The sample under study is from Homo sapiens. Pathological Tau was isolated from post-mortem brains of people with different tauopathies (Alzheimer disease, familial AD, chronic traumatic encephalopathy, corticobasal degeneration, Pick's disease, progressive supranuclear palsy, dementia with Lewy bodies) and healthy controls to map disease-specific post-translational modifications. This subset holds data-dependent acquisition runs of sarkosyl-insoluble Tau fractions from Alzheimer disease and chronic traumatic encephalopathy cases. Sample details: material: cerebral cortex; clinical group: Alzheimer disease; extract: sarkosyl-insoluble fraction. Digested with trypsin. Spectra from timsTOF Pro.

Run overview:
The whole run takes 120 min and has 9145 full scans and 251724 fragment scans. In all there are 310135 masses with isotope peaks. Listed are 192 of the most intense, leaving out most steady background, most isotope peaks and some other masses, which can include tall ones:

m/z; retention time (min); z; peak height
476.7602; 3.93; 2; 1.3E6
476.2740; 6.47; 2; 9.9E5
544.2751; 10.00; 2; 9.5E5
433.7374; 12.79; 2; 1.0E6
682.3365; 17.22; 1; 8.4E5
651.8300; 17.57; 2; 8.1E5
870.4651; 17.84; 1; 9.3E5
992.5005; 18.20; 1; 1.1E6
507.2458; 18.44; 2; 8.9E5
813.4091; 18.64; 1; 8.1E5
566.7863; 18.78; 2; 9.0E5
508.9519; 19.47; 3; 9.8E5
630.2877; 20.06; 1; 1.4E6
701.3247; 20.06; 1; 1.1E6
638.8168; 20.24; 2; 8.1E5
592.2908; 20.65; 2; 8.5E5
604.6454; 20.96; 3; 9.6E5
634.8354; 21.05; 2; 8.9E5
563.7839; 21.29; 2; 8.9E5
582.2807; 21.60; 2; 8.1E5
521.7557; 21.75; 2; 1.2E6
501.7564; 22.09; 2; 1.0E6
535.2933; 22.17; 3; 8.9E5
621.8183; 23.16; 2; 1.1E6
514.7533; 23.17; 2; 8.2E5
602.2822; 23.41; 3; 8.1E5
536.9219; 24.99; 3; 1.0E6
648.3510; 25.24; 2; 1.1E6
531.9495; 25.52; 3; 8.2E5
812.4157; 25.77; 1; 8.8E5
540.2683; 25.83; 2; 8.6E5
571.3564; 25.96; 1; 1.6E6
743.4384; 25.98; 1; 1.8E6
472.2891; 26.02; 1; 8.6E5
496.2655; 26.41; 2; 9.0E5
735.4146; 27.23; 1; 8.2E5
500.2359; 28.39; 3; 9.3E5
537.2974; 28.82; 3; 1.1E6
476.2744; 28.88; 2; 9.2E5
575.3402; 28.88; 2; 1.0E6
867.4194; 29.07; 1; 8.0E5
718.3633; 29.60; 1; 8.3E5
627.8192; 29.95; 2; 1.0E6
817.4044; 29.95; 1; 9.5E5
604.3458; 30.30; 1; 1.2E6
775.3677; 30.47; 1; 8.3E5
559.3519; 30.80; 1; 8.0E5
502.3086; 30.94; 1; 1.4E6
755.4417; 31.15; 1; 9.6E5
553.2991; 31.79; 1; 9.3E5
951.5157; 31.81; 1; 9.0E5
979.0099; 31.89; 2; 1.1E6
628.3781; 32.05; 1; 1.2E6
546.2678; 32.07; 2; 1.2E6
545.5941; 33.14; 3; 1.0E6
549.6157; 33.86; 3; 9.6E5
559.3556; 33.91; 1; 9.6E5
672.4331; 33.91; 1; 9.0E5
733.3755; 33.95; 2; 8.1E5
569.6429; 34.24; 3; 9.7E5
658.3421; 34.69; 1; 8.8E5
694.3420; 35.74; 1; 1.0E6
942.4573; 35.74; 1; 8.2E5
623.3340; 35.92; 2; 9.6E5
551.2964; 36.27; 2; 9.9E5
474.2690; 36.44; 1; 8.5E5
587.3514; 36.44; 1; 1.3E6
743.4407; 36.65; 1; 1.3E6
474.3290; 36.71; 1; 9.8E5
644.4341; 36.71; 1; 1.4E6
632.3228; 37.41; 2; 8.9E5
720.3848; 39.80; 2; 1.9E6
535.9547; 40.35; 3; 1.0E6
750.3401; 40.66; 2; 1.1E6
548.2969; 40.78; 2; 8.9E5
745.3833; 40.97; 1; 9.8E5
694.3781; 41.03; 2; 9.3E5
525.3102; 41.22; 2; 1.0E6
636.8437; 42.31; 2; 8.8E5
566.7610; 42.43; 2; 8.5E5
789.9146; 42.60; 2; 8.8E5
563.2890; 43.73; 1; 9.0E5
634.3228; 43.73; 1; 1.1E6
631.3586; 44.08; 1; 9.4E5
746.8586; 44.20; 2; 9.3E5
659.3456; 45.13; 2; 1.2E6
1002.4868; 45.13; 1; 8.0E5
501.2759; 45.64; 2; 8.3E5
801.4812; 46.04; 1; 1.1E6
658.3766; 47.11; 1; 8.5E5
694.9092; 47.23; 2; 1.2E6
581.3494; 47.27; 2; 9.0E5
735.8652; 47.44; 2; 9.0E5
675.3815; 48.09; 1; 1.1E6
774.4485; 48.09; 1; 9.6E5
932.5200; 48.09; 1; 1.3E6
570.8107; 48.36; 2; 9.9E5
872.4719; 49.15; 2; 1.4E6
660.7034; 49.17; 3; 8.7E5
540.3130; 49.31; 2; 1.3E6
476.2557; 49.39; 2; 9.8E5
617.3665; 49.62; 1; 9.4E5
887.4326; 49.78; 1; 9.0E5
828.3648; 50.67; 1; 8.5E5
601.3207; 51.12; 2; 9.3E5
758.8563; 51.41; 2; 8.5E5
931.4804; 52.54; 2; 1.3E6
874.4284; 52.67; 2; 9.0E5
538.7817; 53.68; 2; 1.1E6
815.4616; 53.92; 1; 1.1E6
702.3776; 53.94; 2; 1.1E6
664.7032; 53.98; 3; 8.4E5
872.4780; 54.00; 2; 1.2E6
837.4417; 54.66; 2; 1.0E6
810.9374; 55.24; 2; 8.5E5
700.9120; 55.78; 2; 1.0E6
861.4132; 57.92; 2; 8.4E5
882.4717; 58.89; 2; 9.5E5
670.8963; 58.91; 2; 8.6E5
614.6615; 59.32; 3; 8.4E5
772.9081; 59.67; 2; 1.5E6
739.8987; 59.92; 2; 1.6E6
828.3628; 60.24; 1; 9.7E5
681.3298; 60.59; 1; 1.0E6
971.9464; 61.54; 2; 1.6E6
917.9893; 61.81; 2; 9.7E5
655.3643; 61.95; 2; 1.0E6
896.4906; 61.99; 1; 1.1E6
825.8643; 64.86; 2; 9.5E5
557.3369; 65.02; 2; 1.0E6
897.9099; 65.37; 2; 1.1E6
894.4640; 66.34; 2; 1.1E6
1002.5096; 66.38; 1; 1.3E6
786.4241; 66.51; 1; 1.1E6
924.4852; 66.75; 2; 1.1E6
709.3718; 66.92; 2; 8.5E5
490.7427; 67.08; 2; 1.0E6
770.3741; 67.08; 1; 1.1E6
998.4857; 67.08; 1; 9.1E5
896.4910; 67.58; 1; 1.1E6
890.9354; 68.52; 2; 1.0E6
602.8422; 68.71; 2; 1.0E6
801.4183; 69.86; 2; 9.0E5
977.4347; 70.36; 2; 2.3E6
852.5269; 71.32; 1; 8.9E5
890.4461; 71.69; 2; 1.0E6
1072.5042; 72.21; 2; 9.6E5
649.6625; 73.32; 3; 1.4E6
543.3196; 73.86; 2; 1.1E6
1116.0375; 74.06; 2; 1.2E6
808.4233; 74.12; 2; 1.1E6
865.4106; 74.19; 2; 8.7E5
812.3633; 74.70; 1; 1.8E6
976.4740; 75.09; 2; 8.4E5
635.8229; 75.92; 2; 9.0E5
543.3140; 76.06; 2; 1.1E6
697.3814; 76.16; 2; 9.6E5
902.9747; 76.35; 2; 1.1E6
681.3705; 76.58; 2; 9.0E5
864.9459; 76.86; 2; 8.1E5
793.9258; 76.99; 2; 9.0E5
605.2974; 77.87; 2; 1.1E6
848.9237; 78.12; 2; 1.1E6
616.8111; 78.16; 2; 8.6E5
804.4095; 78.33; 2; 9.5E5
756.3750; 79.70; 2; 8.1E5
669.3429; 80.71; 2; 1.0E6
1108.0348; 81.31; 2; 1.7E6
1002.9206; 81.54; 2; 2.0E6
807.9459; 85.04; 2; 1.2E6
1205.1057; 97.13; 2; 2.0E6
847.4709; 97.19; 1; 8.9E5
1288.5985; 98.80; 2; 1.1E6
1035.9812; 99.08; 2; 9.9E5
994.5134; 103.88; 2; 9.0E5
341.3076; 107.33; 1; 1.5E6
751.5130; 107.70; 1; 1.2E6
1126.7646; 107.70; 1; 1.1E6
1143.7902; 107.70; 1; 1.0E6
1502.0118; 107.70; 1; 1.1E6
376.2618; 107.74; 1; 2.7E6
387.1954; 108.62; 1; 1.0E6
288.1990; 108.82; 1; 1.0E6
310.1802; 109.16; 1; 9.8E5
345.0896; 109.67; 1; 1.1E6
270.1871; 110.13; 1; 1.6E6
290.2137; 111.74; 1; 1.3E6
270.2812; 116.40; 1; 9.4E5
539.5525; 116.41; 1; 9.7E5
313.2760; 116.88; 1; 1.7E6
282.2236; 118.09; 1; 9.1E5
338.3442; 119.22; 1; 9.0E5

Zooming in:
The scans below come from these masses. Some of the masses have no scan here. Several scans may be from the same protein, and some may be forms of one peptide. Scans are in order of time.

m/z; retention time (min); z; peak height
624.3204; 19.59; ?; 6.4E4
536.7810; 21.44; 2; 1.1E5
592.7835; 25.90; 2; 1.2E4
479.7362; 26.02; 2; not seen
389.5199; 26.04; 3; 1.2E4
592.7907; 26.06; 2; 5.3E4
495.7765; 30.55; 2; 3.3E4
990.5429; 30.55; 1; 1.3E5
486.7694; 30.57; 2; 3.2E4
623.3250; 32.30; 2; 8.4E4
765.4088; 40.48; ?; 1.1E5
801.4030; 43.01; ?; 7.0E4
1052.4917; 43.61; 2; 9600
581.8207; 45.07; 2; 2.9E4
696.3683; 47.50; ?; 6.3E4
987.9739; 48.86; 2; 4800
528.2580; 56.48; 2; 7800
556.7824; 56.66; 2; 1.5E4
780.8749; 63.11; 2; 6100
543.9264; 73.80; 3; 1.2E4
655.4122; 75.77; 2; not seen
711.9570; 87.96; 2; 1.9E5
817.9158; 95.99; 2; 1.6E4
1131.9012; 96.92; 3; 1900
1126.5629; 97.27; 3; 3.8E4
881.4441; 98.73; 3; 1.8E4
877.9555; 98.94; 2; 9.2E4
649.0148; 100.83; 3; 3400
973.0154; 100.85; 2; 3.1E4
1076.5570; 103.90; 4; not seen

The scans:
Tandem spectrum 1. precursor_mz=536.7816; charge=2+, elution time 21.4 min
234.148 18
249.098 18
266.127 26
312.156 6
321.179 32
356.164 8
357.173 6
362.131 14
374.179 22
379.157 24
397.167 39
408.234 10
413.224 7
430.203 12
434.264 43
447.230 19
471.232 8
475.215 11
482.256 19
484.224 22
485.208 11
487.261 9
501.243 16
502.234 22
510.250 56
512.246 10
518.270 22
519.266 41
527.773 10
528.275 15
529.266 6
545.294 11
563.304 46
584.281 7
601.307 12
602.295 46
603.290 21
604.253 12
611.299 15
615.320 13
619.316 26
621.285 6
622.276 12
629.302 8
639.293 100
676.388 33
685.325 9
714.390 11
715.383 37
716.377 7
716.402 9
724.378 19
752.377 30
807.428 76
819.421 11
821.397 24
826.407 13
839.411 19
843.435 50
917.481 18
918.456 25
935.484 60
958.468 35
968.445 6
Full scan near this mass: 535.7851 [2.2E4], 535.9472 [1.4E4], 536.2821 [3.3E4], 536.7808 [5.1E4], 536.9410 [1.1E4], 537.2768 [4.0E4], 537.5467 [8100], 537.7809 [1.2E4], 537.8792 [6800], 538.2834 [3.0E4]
Peak annotations: 234.148 [y2], 321.179 [y3], 434.264 [y4], 563.304 [y5], 676.388 [y6], 807.428 [y7], 935.484 [y8], 266.127 [b2], 397.167 [b3], 510.250 [b4], 639.293 [b5], 752.377 [b6], 839.411 [b7], 545.294 [y5-18], 917.481 [y8-18], 918.456 [y8-17], 249.098 [b2-17], 379.157 [b3-18], 621.285 [b5-18], 622.276 [b5-17], 821.397 [b7-18], 482.256 [a4], 611.299 [a5], 724.378 [a6], 527.773 [precursor-18^2], 487.261 [MIEL internal], 502.234 [QMIE internal]
Call: HQMIELSSK - very strong, 99%
Protein: Heat shock 70 kDa protein 12A (HSPA12A, O43301)

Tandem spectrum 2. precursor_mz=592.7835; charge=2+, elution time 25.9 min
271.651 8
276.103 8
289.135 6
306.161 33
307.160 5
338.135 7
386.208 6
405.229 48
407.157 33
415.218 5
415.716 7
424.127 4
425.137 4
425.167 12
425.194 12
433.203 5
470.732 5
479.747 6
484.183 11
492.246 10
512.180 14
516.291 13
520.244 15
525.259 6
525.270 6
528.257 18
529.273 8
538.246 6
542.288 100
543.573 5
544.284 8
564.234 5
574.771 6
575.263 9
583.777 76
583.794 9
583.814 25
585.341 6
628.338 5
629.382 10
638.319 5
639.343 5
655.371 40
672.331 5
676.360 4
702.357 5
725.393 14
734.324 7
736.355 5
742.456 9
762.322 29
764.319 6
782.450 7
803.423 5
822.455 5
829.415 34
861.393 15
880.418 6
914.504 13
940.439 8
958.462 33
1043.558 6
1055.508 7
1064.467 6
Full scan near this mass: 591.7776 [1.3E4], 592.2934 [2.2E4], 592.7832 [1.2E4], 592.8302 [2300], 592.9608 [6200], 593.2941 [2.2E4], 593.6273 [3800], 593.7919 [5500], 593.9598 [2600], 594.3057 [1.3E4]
Peak annotations: 306.161 [y2], 405.229 [y3], 542.288 [y4], 271.651 [y4^2], 655.371 [y5], 829.415 [y6], 415.218 [y6^2], 958.462 [y7], 1055.508 [y8], 528.257 [y8^2], 289.135 [y2-17], 525.259 [y4-17], 940.439 [y7-18], 470.732 [y7-18^2], 338.135 [b3-18], 512.180 [b4-18], 762.322 [b6-18], 861.393 [b7-18], 583.777 [precursor-18^2], 425.194 [C(pam)IH internal]
Call: EPEC(pam)IHVMR - very strong, 99%
Protein: Heat shock 70 kDa protein 12A (HSPA12A, O43301)

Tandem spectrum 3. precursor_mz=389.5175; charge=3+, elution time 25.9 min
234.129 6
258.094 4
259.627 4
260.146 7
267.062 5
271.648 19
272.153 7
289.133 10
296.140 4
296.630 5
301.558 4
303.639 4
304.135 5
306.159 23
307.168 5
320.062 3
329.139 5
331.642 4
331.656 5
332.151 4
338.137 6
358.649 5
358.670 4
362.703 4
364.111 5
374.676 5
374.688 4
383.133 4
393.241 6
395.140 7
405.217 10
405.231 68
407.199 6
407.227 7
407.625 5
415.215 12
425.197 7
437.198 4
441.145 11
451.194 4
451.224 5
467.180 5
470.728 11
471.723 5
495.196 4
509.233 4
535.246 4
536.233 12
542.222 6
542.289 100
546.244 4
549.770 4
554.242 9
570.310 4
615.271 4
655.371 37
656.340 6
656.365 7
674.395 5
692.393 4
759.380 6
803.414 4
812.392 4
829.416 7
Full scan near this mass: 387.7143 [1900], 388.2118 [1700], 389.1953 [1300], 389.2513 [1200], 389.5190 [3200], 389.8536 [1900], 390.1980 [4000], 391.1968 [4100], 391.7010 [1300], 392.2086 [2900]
Against scan 2, this peptide measures about 18.02 Da lighter. The peaks in common include scan 2's y2, y3, y4, y4^2, y5, y6 and y6^2.
Peak annotations: 306.159 [y2], 405.231 [y3], 542.289 [y4], 271.648 [y4^2], 655.371 [y5], 829.416 [y6], 415.215 [y6^2], 470.728 [y7^2], 338.137 [b3], 289.133 [y2-17], 812.392 [y6-17], 425.197 [C(pam)IH internal], 536.233 [E(-h2o)C(pam)IH internal]
Call: EPE(-h2o)C(pam)IHVMR - moderate, 75% / E(-h2o)PEC(pam)IHVMR - very weak, 15%
Same sequence; the site is what is uncertain.
Protein: Heat shock 70 kDa protein 12A (HSPA12A, O43301)

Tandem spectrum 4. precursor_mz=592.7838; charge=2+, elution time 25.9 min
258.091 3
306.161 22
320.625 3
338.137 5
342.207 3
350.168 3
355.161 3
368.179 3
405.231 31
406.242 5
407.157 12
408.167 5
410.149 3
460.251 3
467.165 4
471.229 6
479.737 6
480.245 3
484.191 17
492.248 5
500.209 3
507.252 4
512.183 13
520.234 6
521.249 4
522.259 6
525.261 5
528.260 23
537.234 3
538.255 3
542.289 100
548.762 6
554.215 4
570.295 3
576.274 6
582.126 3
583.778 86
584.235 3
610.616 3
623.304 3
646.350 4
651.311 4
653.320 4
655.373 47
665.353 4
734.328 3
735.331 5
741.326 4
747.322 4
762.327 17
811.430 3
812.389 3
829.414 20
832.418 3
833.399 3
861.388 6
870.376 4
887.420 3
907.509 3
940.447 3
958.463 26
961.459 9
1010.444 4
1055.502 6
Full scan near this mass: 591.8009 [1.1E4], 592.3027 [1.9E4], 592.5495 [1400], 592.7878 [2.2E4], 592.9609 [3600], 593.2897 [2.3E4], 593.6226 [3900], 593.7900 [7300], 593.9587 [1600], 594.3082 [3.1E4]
Same precursor as scan 2 and at about the same time. Shared peaks include scan 2's y2, y3, y4, y5, y6, y7, y8 and y8^2.
Peak annotations: 306.161 [y2], 405.231 [y3], 542.289 [y4], 655.373 [y5], 829.414 [y6], 958.463 [y7], 479.737 [y7^2], 1055.502 [y8], 528.260 [y8^2], 1010.444 [b8], 525.261 [y4-17], 812.389 [y6-17], 940.447 [y7-18], 471.229 [y7-17^2], 338.137 [b3-18], 512.183 [b4-18], 762.327 [b6-18], 861.388 [b7-18], 583.778 [precursor-18^2], 368.179 [HVM internal]
Call: EPEC(pam)IHVMR - very strong, 99%
Protein: Heat shock 70 kDa protein 12A (HSPA12A, O43301)

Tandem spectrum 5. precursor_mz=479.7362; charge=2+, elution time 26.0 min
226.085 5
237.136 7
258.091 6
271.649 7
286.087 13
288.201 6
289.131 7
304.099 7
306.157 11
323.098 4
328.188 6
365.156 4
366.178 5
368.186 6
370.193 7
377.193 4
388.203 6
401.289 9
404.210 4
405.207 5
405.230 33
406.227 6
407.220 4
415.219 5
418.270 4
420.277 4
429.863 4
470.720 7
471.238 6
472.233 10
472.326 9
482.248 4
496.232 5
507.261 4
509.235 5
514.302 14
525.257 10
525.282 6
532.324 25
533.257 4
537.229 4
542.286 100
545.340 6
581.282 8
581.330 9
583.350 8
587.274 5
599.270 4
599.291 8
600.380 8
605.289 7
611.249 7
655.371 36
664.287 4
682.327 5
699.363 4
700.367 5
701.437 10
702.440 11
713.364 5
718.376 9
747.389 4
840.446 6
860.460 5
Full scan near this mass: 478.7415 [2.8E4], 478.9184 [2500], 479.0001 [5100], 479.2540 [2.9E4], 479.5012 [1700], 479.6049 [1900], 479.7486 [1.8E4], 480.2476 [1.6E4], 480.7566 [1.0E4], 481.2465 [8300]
Compared with scan 2, the neutral mass is about 226.09 Da lighter. The peaks in common include that scan's y2, y3, y4, y4^2, y5 and y6^2.
Peak annotations: 306.157 [y2], 405.230 [y3], 542.286 [y4], 271.649 [y4^2], 655.371 [y5], 328.188 [y5^2], 415.219 [y6^2], 304.099 [b2], 289.131 [y2-17], 388.203 [y3-17], 525.257 [y4-17], 286.087 [b2-18], 470.720 [precursor-18^2], 237.136 [HV internal]
Call: EC(pam)IHVMR - very strong, 98%
Protein: Heat shock 70 kDa protein 12A (HSPA12A, O43301)

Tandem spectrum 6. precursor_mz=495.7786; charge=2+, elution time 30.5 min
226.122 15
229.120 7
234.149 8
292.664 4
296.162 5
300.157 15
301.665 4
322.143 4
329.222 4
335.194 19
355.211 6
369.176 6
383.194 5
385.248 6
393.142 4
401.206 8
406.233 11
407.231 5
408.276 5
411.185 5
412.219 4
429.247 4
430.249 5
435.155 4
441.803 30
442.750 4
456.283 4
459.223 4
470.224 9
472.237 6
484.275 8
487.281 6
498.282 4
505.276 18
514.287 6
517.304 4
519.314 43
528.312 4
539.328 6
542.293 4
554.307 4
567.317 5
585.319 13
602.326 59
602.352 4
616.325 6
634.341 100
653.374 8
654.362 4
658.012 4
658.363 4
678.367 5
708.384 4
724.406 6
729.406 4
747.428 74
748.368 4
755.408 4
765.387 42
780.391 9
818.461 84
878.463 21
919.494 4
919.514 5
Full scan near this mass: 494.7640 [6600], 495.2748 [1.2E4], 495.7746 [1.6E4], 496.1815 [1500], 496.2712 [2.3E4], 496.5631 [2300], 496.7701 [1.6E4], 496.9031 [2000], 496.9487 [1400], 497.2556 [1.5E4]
Peak annotations: 234.149 [y2], 335.194 [y3], 406.233 [y4], 519.314 [y5], 634.341 [y6], 747.428 [y7], 818.461 [y8], 919.514 [y9], 472.237 [b5], 585.319 [b6], 616.325 [y6-18], 729.406 [y7-18], 226.122 [b3-18], 567.317 [b6-18], 229.120 [ID internal], 300.157 [AID internal], 401.206 [TAID internal]
Call: ATAIDIATSK - very strong, 99%
Protein: Heat shock 70 kDa protein 12A (HSPA12A, O43301)

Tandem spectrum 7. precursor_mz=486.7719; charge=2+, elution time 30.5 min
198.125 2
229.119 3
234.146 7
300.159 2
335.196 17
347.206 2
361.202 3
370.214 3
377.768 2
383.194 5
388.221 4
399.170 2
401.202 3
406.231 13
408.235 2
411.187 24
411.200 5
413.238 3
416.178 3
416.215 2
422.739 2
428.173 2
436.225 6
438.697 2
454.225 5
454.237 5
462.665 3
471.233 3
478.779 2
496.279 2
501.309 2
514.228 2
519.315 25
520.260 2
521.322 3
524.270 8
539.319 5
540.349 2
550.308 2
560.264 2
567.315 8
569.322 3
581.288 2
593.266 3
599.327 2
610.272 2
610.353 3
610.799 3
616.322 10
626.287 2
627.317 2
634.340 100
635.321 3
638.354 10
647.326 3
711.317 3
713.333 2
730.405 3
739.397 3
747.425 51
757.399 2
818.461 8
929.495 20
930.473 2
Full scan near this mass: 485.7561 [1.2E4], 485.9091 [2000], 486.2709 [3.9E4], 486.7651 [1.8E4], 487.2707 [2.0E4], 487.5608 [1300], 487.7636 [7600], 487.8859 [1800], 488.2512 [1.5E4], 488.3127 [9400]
Relative to scan 6, this peptide measures about 18.01 Da lighter. The peaks in common include that scan's y2, y3, y4, y5, y6, y7 and y8. Shifted by that mass: that scan's b5 to 454.225, b6 to 567.315.
Peak annotations: 234.146 [y2], 335.196 [y3], 406.231 [y4], 519.315 [y5], 634.340 [y6], 747.425 [y7], 818.461 [y8], 454.225 [b5], 567.315 [b6], 638.354 [b7], 739.397 [b8], 388.221 [y4-18], 501.309 [y5-18], 616.322 [y6-18], 730.405 [y7-17], 436.225 [b5-18], 198.125 [a3], 539.319 [a6], 610.353 [a7], 229.119 [ID internal], 383.194 [T(-h2o)AID internal], 401.202 [DIAT internal], 413.238 [AIDI internal]
Call: AT(-h2o)AIDIATSK - strong, 85% / another sequence or form - very weak, 15%
Protein: Heat shock 70 kDa protein 12A (HSPA12A, O43301)

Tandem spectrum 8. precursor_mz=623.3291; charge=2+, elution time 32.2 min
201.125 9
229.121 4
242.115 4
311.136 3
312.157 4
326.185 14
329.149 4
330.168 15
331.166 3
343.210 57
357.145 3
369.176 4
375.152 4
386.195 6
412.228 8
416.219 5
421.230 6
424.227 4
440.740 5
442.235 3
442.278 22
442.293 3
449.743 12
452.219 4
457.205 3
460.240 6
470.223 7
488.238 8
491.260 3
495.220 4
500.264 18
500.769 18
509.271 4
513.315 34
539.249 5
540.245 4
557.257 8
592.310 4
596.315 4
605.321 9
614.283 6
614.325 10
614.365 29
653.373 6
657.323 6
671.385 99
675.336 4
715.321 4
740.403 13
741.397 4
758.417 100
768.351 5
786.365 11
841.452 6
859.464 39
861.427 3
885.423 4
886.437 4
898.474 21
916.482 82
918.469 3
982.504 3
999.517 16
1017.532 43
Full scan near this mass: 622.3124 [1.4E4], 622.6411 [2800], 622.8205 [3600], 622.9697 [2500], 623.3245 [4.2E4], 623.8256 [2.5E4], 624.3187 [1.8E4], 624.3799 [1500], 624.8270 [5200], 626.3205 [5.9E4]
Peak annotations: 343.210 [y3], 442.278 [y4], 513.315 [y5], 614.365 [y6], 671.385 [y7], 758.417 [y8], 859.464 [y9], 916.482 [y10], 1017.532 [y11], 509.271 [y11^2], 229.121 [b2], 330.168 [b3], 488.238 [b5], 326.185 [y3-17], 653.373 [y7-18], 740.403 [y8-18], 741.397 [y8-17], 841.452 [y9-18], 421.230 [y9-18^2], 898.474 [y10-18], 449.743 [y10-18^2], 999.517 [y11-18], 500.264 [y11-18^2], 312.157 [b3-18], 369.176 [b4-18], 470.223 [b5-18], 557.257 [b6-18], 614.283 [b7-18], 715.321 [b8-18], 786.365 [b9-18], 201.125 [a2], 460.240 [a5], 614.325 [precursor-18^2], 500.769 [y11-18^2 isotope]
Call: DLTGTSGTAVPAR - very strong, 99%
Protein: Heat shock 70 kDa protein 12A (HSPA12A, O43301)

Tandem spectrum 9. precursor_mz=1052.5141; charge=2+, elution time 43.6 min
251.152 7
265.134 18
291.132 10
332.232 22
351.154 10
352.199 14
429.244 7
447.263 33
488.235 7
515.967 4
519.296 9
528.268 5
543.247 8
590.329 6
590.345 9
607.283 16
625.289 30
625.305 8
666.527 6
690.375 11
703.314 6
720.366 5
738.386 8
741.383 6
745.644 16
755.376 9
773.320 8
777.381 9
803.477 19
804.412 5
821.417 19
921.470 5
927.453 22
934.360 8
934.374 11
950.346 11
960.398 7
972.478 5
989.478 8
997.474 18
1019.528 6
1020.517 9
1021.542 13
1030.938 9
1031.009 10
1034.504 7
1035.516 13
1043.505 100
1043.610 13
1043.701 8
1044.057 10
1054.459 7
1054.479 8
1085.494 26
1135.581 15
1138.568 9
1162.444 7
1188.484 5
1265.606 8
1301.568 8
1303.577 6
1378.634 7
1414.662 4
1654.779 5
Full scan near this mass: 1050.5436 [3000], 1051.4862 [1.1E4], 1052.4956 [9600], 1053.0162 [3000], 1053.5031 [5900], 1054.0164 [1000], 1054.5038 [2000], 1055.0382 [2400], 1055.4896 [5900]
Peak annotations: 332.232 [y3], 447.263 [y4], 690.375 [y7], 803.477 [y8], 1019.528 [y10], 1265.606 [y12], 927.453 [y18^2], 251.152 [b2], 352.199 [b3], 625.289 [b6], 738.386 [b7], 1085.494 [b10], 543.247 [b10^2], 1301.568 [b12], 1414.662 [b13], 429.244 [y4-18], 607.283 [b6-18], 720.366 [b7-18], 821.417 [b8-18], 1043.505 [precursor-18^2]
Call: LHTTGDLTMDTDLTAAN(deam)GKK - strong, 95%
Protein: Heat shock 70 kDa protein 12A (HSPA12A, O43301)

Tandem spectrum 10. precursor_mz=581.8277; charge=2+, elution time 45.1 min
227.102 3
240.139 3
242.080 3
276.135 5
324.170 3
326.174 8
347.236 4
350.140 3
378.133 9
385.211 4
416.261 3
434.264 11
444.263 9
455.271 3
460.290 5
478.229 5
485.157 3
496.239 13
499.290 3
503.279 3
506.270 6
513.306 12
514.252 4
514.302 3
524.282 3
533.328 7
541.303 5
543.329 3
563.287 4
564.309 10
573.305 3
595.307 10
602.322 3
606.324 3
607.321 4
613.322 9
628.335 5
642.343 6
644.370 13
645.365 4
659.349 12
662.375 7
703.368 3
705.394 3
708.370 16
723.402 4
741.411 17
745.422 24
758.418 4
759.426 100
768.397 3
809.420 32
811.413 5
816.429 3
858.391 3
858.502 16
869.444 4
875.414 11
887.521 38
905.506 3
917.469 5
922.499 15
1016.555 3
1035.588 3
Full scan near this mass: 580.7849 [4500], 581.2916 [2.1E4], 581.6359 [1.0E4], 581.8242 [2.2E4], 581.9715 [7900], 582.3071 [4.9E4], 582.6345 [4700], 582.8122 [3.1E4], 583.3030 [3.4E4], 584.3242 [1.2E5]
Peak annotations: 434.264 [y4], 533.328 [y5], 662.375 [y6], 759.426 [y7], 887.521 [y8], 444.263 [y8^2], 276.135 [b2], 816.429 [b7], 917.469 [b8], 1016.555 [b9], 644.370 [y6-18], 741.411 [y7-18], 499.290 [y9-18^2], 573.305 [precursor-17^2], 227.102 [PE internal], 326.174 [PEV internal], 514.252 [PEVST internal], 613.322 [PEVSTV internal]
Call: FQKPEVSTVK - very strong, 99%
Protein: Heat shock 70 kDa protein 12A (HSPA12A, O43301)

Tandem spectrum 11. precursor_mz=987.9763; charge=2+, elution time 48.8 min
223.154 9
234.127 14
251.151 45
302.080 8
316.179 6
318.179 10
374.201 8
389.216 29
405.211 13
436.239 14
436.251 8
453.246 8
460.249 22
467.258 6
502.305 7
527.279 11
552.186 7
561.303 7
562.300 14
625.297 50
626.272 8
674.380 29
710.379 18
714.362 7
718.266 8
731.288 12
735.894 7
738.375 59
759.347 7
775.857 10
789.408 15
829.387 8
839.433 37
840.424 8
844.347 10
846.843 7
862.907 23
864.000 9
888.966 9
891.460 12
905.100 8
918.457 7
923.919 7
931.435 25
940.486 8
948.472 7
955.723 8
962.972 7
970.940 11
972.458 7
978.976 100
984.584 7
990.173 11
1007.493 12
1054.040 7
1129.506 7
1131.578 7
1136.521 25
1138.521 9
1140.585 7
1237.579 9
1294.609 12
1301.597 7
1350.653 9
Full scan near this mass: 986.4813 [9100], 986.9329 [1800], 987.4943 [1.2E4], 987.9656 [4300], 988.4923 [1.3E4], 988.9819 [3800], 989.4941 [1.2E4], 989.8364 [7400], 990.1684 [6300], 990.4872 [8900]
Relative to scan 9, this peptide measures about 129.08 Da lighter. Shared peaks include that scan's b2, b6 and b7. Moved by the same mass, divided by the ion's charge: scan 9's y4 to 318.179 (y3 here), y7 to 561.303 (y6 here), y12 to 1136.521 (y11 here), y18^2 to 862.907 (y17^2 here).
Peak annotations: 318.179 [y3], 389.216 [y4], 460.249 [y5], 561.303 [y6], 674.380 [y7], 789.408 [y8], 1136.521 [y11], 1237.579 [y12], 1350.653 [y13], 862.907 [y17^2], 931.435 [y18^2], 251.151 [b2], 453.246 [b4], 625.297 [b6], 738.375 [b7], 839.433 [b8], 829.387 [b16^2], 223.154 [a2], 978.976 [precursor-18^2]
Call: LHTTGDLTMDTDLTAANGK - very strong, 99%
Protein: Heat shock 70 kDa protein 12A (HSPA12A, O43301)

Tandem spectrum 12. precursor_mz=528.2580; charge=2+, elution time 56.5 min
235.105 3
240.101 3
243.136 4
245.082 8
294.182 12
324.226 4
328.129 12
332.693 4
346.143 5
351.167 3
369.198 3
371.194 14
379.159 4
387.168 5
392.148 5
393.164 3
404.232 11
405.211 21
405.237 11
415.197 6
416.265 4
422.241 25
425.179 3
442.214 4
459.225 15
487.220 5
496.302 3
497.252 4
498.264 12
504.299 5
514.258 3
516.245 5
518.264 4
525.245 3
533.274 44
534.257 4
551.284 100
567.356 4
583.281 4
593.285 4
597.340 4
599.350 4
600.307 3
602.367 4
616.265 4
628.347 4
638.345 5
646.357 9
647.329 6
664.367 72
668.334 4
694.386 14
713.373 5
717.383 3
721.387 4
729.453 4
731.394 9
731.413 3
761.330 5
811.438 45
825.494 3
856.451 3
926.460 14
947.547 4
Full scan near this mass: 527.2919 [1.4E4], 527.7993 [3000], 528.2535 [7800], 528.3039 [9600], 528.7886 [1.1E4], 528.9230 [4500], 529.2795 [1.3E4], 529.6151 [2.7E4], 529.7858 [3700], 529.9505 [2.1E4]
Peak annotations: 294.182 [y2], 422.241 [y3], 551.284 [y4], 664.367 [y5], 332.693 [y5^2], 811.438 [y6], 926.460 [y7], 245.082 [b2], 392.148 [b3], 404.232 [y3-18], 405.211 [y3-17], 533.274 [y4-18], 534.257 [y4-17], 646.357 [y5-18], 487.220 [b4-18], 616.265 [b5-18], 243.136 [IE internal], 371.194 [IEQ internal], 518.264 [FIEQ internal]
Call: EDFIEQFK - very strong, 99%
Protein: Heat shock 70 kDa protein 12A (HSPA12A, O43301)

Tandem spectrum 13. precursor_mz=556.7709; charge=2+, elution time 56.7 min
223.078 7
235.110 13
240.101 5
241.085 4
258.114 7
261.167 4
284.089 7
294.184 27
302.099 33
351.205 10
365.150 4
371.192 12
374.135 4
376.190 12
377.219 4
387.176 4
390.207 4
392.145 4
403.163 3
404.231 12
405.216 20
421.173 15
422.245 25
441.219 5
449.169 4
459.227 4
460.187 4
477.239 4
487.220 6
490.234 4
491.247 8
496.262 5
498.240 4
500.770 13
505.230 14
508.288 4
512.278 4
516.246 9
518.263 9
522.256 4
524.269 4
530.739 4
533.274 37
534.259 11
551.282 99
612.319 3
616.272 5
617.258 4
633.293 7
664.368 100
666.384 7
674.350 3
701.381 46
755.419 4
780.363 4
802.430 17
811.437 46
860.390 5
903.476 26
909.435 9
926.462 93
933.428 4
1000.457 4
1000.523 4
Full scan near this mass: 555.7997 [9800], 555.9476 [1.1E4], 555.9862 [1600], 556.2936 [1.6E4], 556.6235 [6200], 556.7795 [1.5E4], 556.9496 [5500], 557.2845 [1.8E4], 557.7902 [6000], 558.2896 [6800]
Against scan 12, this peptide measures about 57.03 Da heavier. The peaks in common include scan 12's y2, y3, y4, y5, y6 and y7. Moved by the same mass: that scan's b2 to 302.099 (b3 here), b3 to 449.169 (b4 here).
Peak annotations: 294.184 [y2], 422.245 [y3], 551.282 [y4], 664.368 [y5], 811.437 [y6], 926.462 [y7], 302.099 [b3], 449.169 [b4], 404.231 [y3-18], 405.216 [y3-17], 533.274 [y4-18], 534.259 [y4-17], 909.435 [y7-17], 284.089 [b3-18], 421.173 [a4], 371.192 [IEQ internal], 374.135 [EDF-18 internal], 376.190 [DFI internal], 392.145 [EDF internal], 505.230 [EDFI internal], 518.263 [FIEQ internal]
Call: GEDFIEQFK - very strong, 99%
Protein: Heat shock 70 kDa protein 12A (HSPA12A, O43301)

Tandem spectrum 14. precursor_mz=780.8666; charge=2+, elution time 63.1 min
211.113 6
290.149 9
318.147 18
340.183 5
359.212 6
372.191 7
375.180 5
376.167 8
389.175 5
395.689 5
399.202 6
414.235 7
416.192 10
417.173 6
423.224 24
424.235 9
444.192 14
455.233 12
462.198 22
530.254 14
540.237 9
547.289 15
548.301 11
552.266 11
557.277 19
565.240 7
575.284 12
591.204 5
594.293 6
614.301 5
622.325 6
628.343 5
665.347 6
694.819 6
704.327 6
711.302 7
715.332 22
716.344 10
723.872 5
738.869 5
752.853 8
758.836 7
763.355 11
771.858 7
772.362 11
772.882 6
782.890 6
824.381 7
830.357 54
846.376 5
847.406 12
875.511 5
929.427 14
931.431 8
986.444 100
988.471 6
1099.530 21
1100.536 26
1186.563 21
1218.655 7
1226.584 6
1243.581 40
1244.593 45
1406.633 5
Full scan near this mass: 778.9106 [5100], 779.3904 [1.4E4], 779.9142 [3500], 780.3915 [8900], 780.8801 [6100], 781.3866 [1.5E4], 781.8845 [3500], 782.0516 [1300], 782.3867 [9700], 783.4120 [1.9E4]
Peak annotations: 423.224 [y3], 552.266 [y4], 715.332 [y5], 830.357 [y6], 929.427 [y7], 986.444 [y8], 1099.530 [y9], 1186.563 [y10], 1243.581 [y11], 1406.633 [y12], 318.147 [b3], 462.198 [b5], 575.284 [b6], 694.819 [y12-18^2], 444.192 [b5-18], 557.277 [b6-18], 614.301 [b7-18], 290.149 [a3], 547.289 [a6], 771.858 [precursor-18^2], 772.362 [precursor-18^2 isotope], 1100.536 [y9 isotope], 1244.593 [y11 isotope]
Call: GPYGSLGVDYEFEK - very strong, 99%
Protein: Heat shock 70 kDa protein 12A (HSPA12A, O43301)

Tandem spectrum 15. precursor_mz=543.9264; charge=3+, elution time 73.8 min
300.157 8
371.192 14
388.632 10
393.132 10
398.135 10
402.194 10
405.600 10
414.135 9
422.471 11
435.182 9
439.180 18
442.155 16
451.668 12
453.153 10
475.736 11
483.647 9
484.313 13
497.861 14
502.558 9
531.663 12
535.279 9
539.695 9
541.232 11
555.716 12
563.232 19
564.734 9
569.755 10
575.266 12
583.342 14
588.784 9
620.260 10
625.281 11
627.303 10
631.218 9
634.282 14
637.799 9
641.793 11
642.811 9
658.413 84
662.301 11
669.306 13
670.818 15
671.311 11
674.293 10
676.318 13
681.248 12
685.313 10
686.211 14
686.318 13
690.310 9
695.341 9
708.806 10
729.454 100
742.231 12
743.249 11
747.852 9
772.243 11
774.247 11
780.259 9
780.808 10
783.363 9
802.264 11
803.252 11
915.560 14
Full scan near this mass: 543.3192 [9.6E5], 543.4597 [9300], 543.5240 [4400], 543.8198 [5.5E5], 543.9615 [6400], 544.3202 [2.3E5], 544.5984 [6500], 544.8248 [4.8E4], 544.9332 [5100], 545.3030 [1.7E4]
Peak annotations: 658.413 [y6], 729.454 [y7], 915.560 [y9], 641.793 [y12^2], 685.313 [y13^2], 802.264 [b7], 676.318 [y13-18^2], 300.157 [LGE internal], 371.192 [ALGE internal]
Call: FISADQSVALGELVK + an iron(III) ion in place of three protons (+52.911 Da) (site open) - weak, 40% / another sequence or form - weak, 60%
Protein: Heat shock 70 kDa protein 12A (HSPA12A, O43301), if the peptide is right

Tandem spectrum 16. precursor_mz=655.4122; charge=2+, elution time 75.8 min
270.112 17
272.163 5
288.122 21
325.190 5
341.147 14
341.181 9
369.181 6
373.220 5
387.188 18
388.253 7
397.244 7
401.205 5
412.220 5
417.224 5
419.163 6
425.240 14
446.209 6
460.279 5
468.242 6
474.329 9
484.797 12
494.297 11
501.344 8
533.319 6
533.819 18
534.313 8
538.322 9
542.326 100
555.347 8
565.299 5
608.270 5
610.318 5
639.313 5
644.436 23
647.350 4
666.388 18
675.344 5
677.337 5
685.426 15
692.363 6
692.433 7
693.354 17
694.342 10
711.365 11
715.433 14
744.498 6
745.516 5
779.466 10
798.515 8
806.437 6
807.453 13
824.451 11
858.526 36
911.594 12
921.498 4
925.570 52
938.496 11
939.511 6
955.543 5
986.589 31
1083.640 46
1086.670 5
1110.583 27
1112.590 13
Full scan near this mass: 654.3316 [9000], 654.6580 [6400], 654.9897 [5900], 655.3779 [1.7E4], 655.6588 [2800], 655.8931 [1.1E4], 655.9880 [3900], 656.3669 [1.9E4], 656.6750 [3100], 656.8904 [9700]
Peak annotations: 474.329 [y4], 644.436 [y6], 858.526 [y8], 986.589 [y9], 1083.640 [y10], 542.326 [y10^2], 666.388 [b6], 484.797 [y9-18^2], 533.319 [y10-18^2], 533.819 [y10-17^2], 272.163 [GLT internal], 341.147 [PQD internal], 610.318 [PQDVGL internal]
Call: IIPQDVGLTILK - strong, 85% / another sequence or form - very weak, 15%
Protein: Heat shock 70 kDa protein 12A (HSPA12A, O43301)

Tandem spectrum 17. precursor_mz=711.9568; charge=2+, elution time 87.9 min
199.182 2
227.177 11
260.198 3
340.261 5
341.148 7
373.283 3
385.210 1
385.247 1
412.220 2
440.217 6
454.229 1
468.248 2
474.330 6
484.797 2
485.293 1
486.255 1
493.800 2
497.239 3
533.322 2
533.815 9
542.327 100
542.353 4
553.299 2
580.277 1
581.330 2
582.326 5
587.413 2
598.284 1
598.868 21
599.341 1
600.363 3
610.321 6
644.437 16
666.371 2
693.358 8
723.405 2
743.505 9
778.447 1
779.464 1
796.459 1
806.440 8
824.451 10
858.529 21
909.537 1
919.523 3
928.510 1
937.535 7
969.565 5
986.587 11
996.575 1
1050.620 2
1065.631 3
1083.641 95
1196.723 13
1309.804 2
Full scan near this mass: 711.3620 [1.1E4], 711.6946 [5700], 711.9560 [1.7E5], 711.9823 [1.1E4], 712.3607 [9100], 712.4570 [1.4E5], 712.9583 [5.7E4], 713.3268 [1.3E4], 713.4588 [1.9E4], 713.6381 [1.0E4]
Relative to scan 16, this peptide measures about 113.09 Da heavier. Recurring here: that scan's y4, y6, y8, y9, y10 and y10^2. Moved by the same mass: that scan's b6 to 779.464 (b7 here).
Peak annotations: 260.198 [y2], 373.283 [y3], 474.330 [y4], 587.413 [y5], 644.437 [y6], 743.505 [y7], 858.529 [y8], 986.587 [y9], 493.800 [y9^2], 1083.641 [y10], 542.327 [y10^2], 1196.723 [y11], 598.868 [y11^2], 1309.804 [y12], 227.177 [b2], 340.261 [b3], 779.464 [b7], 1050.620 [b10], 969.565 [y9-17], 484.797 [y9-18^2], 485.293 [y9-17^2], 1065.631 [y10-18], 533.322 [y10-18^2], 533.815 [y10-17^2], 199.182 [a2], 341.148 [PQD internal], 385.210 [DVGL internal], 385.247 [GLTI internal], 440.217 [PQDV internal], 454.229 [IPQD internal], 497.239 [PQDVG internal], 610.321 [PQDVGL internal]
Call: IIIPQDVGLTILK - very strong, 99%
Protein: Heat shock 70 kDa protein 12A (HSPA12A, O43301)

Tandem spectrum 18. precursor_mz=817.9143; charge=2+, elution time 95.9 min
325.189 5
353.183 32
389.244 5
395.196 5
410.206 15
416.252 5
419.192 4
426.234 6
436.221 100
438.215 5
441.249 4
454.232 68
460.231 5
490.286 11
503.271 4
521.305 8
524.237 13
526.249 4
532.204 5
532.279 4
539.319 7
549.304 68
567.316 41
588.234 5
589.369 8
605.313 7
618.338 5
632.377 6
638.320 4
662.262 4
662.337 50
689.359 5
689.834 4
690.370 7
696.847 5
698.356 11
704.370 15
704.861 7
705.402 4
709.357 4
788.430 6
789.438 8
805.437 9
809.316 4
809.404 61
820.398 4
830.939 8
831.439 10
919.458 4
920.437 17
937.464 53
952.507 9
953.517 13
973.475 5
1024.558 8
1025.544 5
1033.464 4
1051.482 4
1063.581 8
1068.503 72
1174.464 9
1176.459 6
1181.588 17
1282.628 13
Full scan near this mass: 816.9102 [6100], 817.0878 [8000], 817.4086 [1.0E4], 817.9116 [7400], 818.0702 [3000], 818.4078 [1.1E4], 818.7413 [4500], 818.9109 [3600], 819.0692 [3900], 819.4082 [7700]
Peak annotations: 389.244 [y3], 490.286 [y4], 605.313 [y5], 662.337 [y6], 809.404 [y7], 937.464 [y8], 1068.503 [y9], 1181.588 [y10], 1282.628 [y11], 353.183 [b3], 454.232 [b4], 567.316 [b5], 698.356 [b6], 973.475 [b8], 919.458 [y8-18], 920.437 [y8-17], 460.231 [y8-18^2], 1051.482 [y9-17], 526.249 [y9-17^2], 696.847 [y12-18^2], 436.221 [b4-18], 549.304 [b5-18], 325.189 [a3], 426.234 [a4], 539.319 [a5]
Call: (pyro)-EIQTLMQFGDTEIK - moderate, 75% / another sequence or form - very weak, 25%
Protein: Heat shock 70 kDa protein 12A (HSPA12A, O43301), if the peptide is right

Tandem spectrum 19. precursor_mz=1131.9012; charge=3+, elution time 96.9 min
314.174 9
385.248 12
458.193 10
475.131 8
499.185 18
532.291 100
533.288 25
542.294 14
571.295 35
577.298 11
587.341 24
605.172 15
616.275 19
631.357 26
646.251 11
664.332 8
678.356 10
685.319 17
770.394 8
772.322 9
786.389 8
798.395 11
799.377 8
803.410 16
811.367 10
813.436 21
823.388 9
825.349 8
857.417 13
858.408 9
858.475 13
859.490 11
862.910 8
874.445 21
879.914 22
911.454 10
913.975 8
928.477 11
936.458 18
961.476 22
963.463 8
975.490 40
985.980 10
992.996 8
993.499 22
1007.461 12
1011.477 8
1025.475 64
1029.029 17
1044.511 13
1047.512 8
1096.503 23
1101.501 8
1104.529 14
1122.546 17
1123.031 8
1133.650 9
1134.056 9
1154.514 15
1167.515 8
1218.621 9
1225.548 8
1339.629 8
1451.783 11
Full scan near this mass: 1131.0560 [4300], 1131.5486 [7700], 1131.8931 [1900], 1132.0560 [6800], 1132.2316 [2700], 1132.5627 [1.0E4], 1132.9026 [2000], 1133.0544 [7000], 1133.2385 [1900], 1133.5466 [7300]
Peak annotations: none made
Call: unknown

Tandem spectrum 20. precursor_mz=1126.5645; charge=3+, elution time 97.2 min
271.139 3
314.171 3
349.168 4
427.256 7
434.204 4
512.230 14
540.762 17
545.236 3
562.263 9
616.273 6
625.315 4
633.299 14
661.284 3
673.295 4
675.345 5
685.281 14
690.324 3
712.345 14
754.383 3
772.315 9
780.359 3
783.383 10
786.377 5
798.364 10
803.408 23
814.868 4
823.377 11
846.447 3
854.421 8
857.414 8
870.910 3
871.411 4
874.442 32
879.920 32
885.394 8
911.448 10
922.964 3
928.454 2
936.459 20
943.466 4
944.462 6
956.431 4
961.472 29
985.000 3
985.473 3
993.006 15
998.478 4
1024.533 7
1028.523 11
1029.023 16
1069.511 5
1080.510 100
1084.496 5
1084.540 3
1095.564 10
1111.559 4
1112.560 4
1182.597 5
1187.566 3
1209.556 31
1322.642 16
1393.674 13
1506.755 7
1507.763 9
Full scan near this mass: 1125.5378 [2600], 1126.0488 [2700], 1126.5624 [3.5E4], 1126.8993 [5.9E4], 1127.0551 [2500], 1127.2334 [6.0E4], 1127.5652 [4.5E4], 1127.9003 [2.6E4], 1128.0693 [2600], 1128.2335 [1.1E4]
Peak annotations: 349.168 [y2], 512.230 [y3], 625.315 [y4], 712.345 [y5], 783.383 [y6], 854.421 [y7], 1080.510 [y9], 540.762 [y9^2], 1209.556 [y10], 1322.642 [y11], 1393.674 [y12], 1506.755 [y13], 271.139 [b3], 434.204 [b4], 562.263 [b5], 633.299 [b6], 690.324 [b7], 803.408 [b8], 874.442 [b9], 961.472 [b10], 1187.566 [b12], 545.236 [b5-17], 616.273 [b6-17], 673.295 [b7-17], 786.377 [b8-17], 857.414 [b9-17], 943.466 [b10-18], 846.447 [a9], 314.171 [ALE internal], 427.256 [IALE internal], 685.281 [PENSEQ internal], 1507.763 [y13 isotope]
Call: QAAYQAGLASPENSEQLIIALEPEAASIYC(pam)R - very strong, 99%
Protein: Heat shock 70 kDa protein 12A (HSPA12A, O43301)

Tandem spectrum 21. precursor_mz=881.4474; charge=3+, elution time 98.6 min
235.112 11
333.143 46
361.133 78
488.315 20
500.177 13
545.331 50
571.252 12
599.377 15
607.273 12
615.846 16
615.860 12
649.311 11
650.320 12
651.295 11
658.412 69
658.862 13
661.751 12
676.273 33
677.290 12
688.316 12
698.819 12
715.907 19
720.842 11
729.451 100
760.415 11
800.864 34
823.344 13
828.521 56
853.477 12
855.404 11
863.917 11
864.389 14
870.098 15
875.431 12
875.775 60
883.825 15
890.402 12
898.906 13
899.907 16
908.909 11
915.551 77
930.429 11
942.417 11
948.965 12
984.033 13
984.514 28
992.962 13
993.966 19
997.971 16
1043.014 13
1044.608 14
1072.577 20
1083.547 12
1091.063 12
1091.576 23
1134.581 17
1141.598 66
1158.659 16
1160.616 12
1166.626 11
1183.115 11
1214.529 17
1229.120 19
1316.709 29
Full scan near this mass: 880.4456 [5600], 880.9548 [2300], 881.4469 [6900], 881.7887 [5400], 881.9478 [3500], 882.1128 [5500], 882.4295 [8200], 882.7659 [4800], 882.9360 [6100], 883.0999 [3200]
Peak annotations: 488.315 [y4], 545.331 [y5], 658.412 [y6], 729.451 [y7], 828.521 [y8], 915.551 [y9], 1316.709 [y13], 658.862 [y13^2], 984.033 [y18^2], 1091.063 [y20^2], 1141.598 [y21^2], 361.133 [b2], 676.273 [b5], 823.344 [b6], 607.273 [b9^2], 864.389 [b14^2], 992.962 [b17^2], 698.819 [b11-17^2], 898.906 [b15-18^2], 333.143 [a2], 875.431 [precursor-18^3], 875.775 [precursor-17^3]
Call: WC(pam)TDVFDKFISADQSVALGELVK - very strong, 99%
Protein: Heat shock 70 kDa protein 12A (HSPA12A, O43301)

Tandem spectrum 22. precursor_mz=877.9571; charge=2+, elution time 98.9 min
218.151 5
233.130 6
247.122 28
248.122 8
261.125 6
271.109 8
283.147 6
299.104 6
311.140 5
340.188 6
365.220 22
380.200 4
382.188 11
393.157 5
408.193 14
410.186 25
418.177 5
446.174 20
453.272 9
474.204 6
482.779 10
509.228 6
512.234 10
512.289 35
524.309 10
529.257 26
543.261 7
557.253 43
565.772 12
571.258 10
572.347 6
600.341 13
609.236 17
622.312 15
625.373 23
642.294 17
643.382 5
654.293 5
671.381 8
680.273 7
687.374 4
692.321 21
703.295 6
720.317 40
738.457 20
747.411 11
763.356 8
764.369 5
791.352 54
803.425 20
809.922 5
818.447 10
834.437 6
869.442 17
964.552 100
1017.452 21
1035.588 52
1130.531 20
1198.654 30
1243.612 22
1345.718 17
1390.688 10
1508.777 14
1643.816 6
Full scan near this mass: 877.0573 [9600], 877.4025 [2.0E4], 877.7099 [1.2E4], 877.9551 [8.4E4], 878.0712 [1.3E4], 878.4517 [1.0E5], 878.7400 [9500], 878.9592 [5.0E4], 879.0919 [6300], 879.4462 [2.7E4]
Peak annotations: none made
Call: unidentified

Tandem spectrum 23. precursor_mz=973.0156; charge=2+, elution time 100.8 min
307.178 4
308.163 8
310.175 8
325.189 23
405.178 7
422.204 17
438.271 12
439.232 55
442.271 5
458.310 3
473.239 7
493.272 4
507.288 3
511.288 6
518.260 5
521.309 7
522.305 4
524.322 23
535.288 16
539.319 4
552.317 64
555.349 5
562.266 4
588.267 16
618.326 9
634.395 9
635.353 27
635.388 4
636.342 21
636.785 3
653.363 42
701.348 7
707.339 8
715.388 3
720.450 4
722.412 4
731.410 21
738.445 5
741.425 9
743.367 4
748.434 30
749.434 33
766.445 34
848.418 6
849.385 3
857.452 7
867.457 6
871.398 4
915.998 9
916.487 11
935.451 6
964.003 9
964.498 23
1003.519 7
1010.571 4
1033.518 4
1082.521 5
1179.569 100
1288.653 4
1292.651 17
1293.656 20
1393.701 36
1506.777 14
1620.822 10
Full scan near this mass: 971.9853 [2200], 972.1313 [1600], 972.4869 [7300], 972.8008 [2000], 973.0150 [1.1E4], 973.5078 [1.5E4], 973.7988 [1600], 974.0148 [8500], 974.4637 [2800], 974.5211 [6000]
Peak annotations: 310.175 [y2], 473.239 [y3], 588.267 [y4], 701.348 [y5], 848.418 [y6], 935.451 [y7], 1082.521 [y8], 1179.569 [y9], 1292.651 [y10], 1393.701 [y11], 1506.777 [y12], 1620.822 [y13], 867.457 [y14^2], 915.998 [y15^2], 325.189 [b3], 439.232 [b4], 552.317 [b5], 653.363 [b6], 766.445 [b7], 1010.571 [b9], 307.178 [b3-18], 308.163 [b3-17], 422.204 [b4-17], 535.288 [b5-17], 635.353 [b6-18], 636.342 [b6-17], 748.434 [b7-18], 524.322 [a5], 964.003 [precursor-18^2], 964.498 [precursor-17^2], 438.271 [PLNI internal], 539.319 [PLNIT internal], 707.339 [PFSFID internal], 1293.656 [y10 isotope]
Call: NPLNITLPFSFIDYYK - very strong, 99%
Protein: Heat shock 70 kDa protein 12A (HSPA12A, O43301)

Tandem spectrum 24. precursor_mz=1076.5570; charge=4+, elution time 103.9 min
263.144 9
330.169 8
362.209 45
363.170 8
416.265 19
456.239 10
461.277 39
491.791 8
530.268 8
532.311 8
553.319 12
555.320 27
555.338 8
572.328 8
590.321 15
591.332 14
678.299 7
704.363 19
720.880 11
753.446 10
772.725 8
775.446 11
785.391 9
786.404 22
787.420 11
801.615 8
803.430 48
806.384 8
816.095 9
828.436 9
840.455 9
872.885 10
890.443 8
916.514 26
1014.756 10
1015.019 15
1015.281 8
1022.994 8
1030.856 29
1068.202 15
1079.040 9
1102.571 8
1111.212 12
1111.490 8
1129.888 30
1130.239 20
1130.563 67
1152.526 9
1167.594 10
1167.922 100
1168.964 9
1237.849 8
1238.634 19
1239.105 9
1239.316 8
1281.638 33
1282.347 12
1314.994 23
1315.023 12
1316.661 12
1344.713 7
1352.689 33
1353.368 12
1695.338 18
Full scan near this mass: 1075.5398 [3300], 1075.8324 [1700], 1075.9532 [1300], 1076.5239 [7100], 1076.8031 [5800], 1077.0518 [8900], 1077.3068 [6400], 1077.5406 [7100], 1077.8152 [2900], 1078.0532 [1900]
Peak annotations: 416.265 [y3], 553.319 [y4], 753.446 [y6], 591.332 [y10^2], 1129.888 [y31^3], 1167.594 [y32^3], 1238.634 [y34^3], 1281.638 [y35^3], 362.209 [b3], 461.277 [b4], 590.321 [b5], 704.363 [b6], 803.430 [b7], 916.514 [b8], 1102.571 [b10], 786.404 [b7-17], 1316.661 [b23-18^2], 330.169 [SEL internal]
Call: TFLVENVIGEIWSELEEGDKYVVVDSGGGTVDLTVHQIR - strong, 90%
Protein: Heat shock 70 kDa protein 12A (HSPA12A, O43301)

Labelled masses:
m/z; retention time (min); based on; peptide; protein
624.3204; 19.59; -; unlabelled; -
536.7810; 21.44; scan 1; HQMIELSSK; HSPA12A
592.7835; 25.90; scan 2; EPEC(pam)IHVMR; HSPA12A
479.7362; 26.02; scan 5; EC(pam)IHVMR; HSPA12A
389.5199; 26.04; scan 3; EPE(-h2o)C(pam)IHVMR (site uncertain); HSPA12A
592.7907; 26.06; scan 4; EPEC(pam)IHVMR; HSPA12A
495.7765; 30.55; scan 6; ATAIDIATSK; HSPA12A
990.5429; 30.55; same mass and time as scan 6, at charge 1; ATAIDIATSK; HSPA12A
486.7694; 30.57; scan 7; AT(-h2o)AIDIATSK; HSPA12A
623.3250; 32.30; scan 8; DLTGTSGTAVPAR; HSPA12A
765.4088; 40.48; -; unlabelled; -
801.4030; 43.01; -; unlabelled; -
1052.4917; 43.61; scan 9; LHTTGDLTMDTDLTAAN(deam)GKK; HSPA12A
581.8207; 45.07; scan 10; FQKPEVSTVK; HSPA12A
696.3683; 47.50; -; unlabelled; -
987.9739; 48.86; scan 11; LHTTGDLTMDTDLTAANGK; HSPA12A
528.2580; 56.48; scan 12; EDFIEQFK; HSPA12A
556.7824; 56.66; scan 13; GEDFIEQFK; HSPA12A
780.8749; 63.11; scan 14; GPYGSLGVDYEFEK; HSPA12A
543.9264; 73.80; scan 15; FISADQSVALGELVK with an iron(III) ion in place of three protons (+52.911 Da); the site is not settled (only a guess); HSPA12A, if the peptide is right
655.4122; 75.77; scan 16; IIPQDVGLTILK; HSPA12A
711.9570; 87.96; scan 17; IIIPQDVGLTILK; HSPA12A
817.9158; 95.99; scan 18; (pyro)-EIQTLMQFGDTEIK (uncertain); HSPA12A, if the peptide is right
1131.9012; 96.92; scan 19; unlabelled; -
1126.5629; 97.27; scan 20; QAAYQAGLASPENSEQLIIALEPEAASIYC(pam)R; HSPA12A
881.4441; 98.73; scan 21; WC(pam)TDVFDKFISADQSVALGELVK; HSPA12A
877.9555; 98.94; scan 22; unlabelled; -
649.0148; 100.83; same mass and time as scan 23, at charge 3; NPLNITLPFSFIDYYK; HSPA12A
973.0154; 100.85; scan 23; NPLNITLPFSFIDYYK; HSPA12A
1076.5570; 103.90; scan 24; TFLVENVIGEIWSELEEGDKYVVVDSGGGTVDLTVHQIR; HSPA12A

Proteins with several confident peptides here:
- Scans 1, 2, 3, 4, 5, 6, 7, 8, 9, 10, 11, 12, 13, 14, 16, 17, 20, 21, 23 and 24: 17 peptides of Heat shock 70 kDa protein 12A (HSPA12A, O43301). These scans cover residues 77-85, 143-162, 217-247, 252-260, 291-329, 344-357, 364-372, 399-414, 467-476, 504-516, 563-585, 627-639 and 655-664 of its 675 residues. Scans 15 and 18 may belong here too.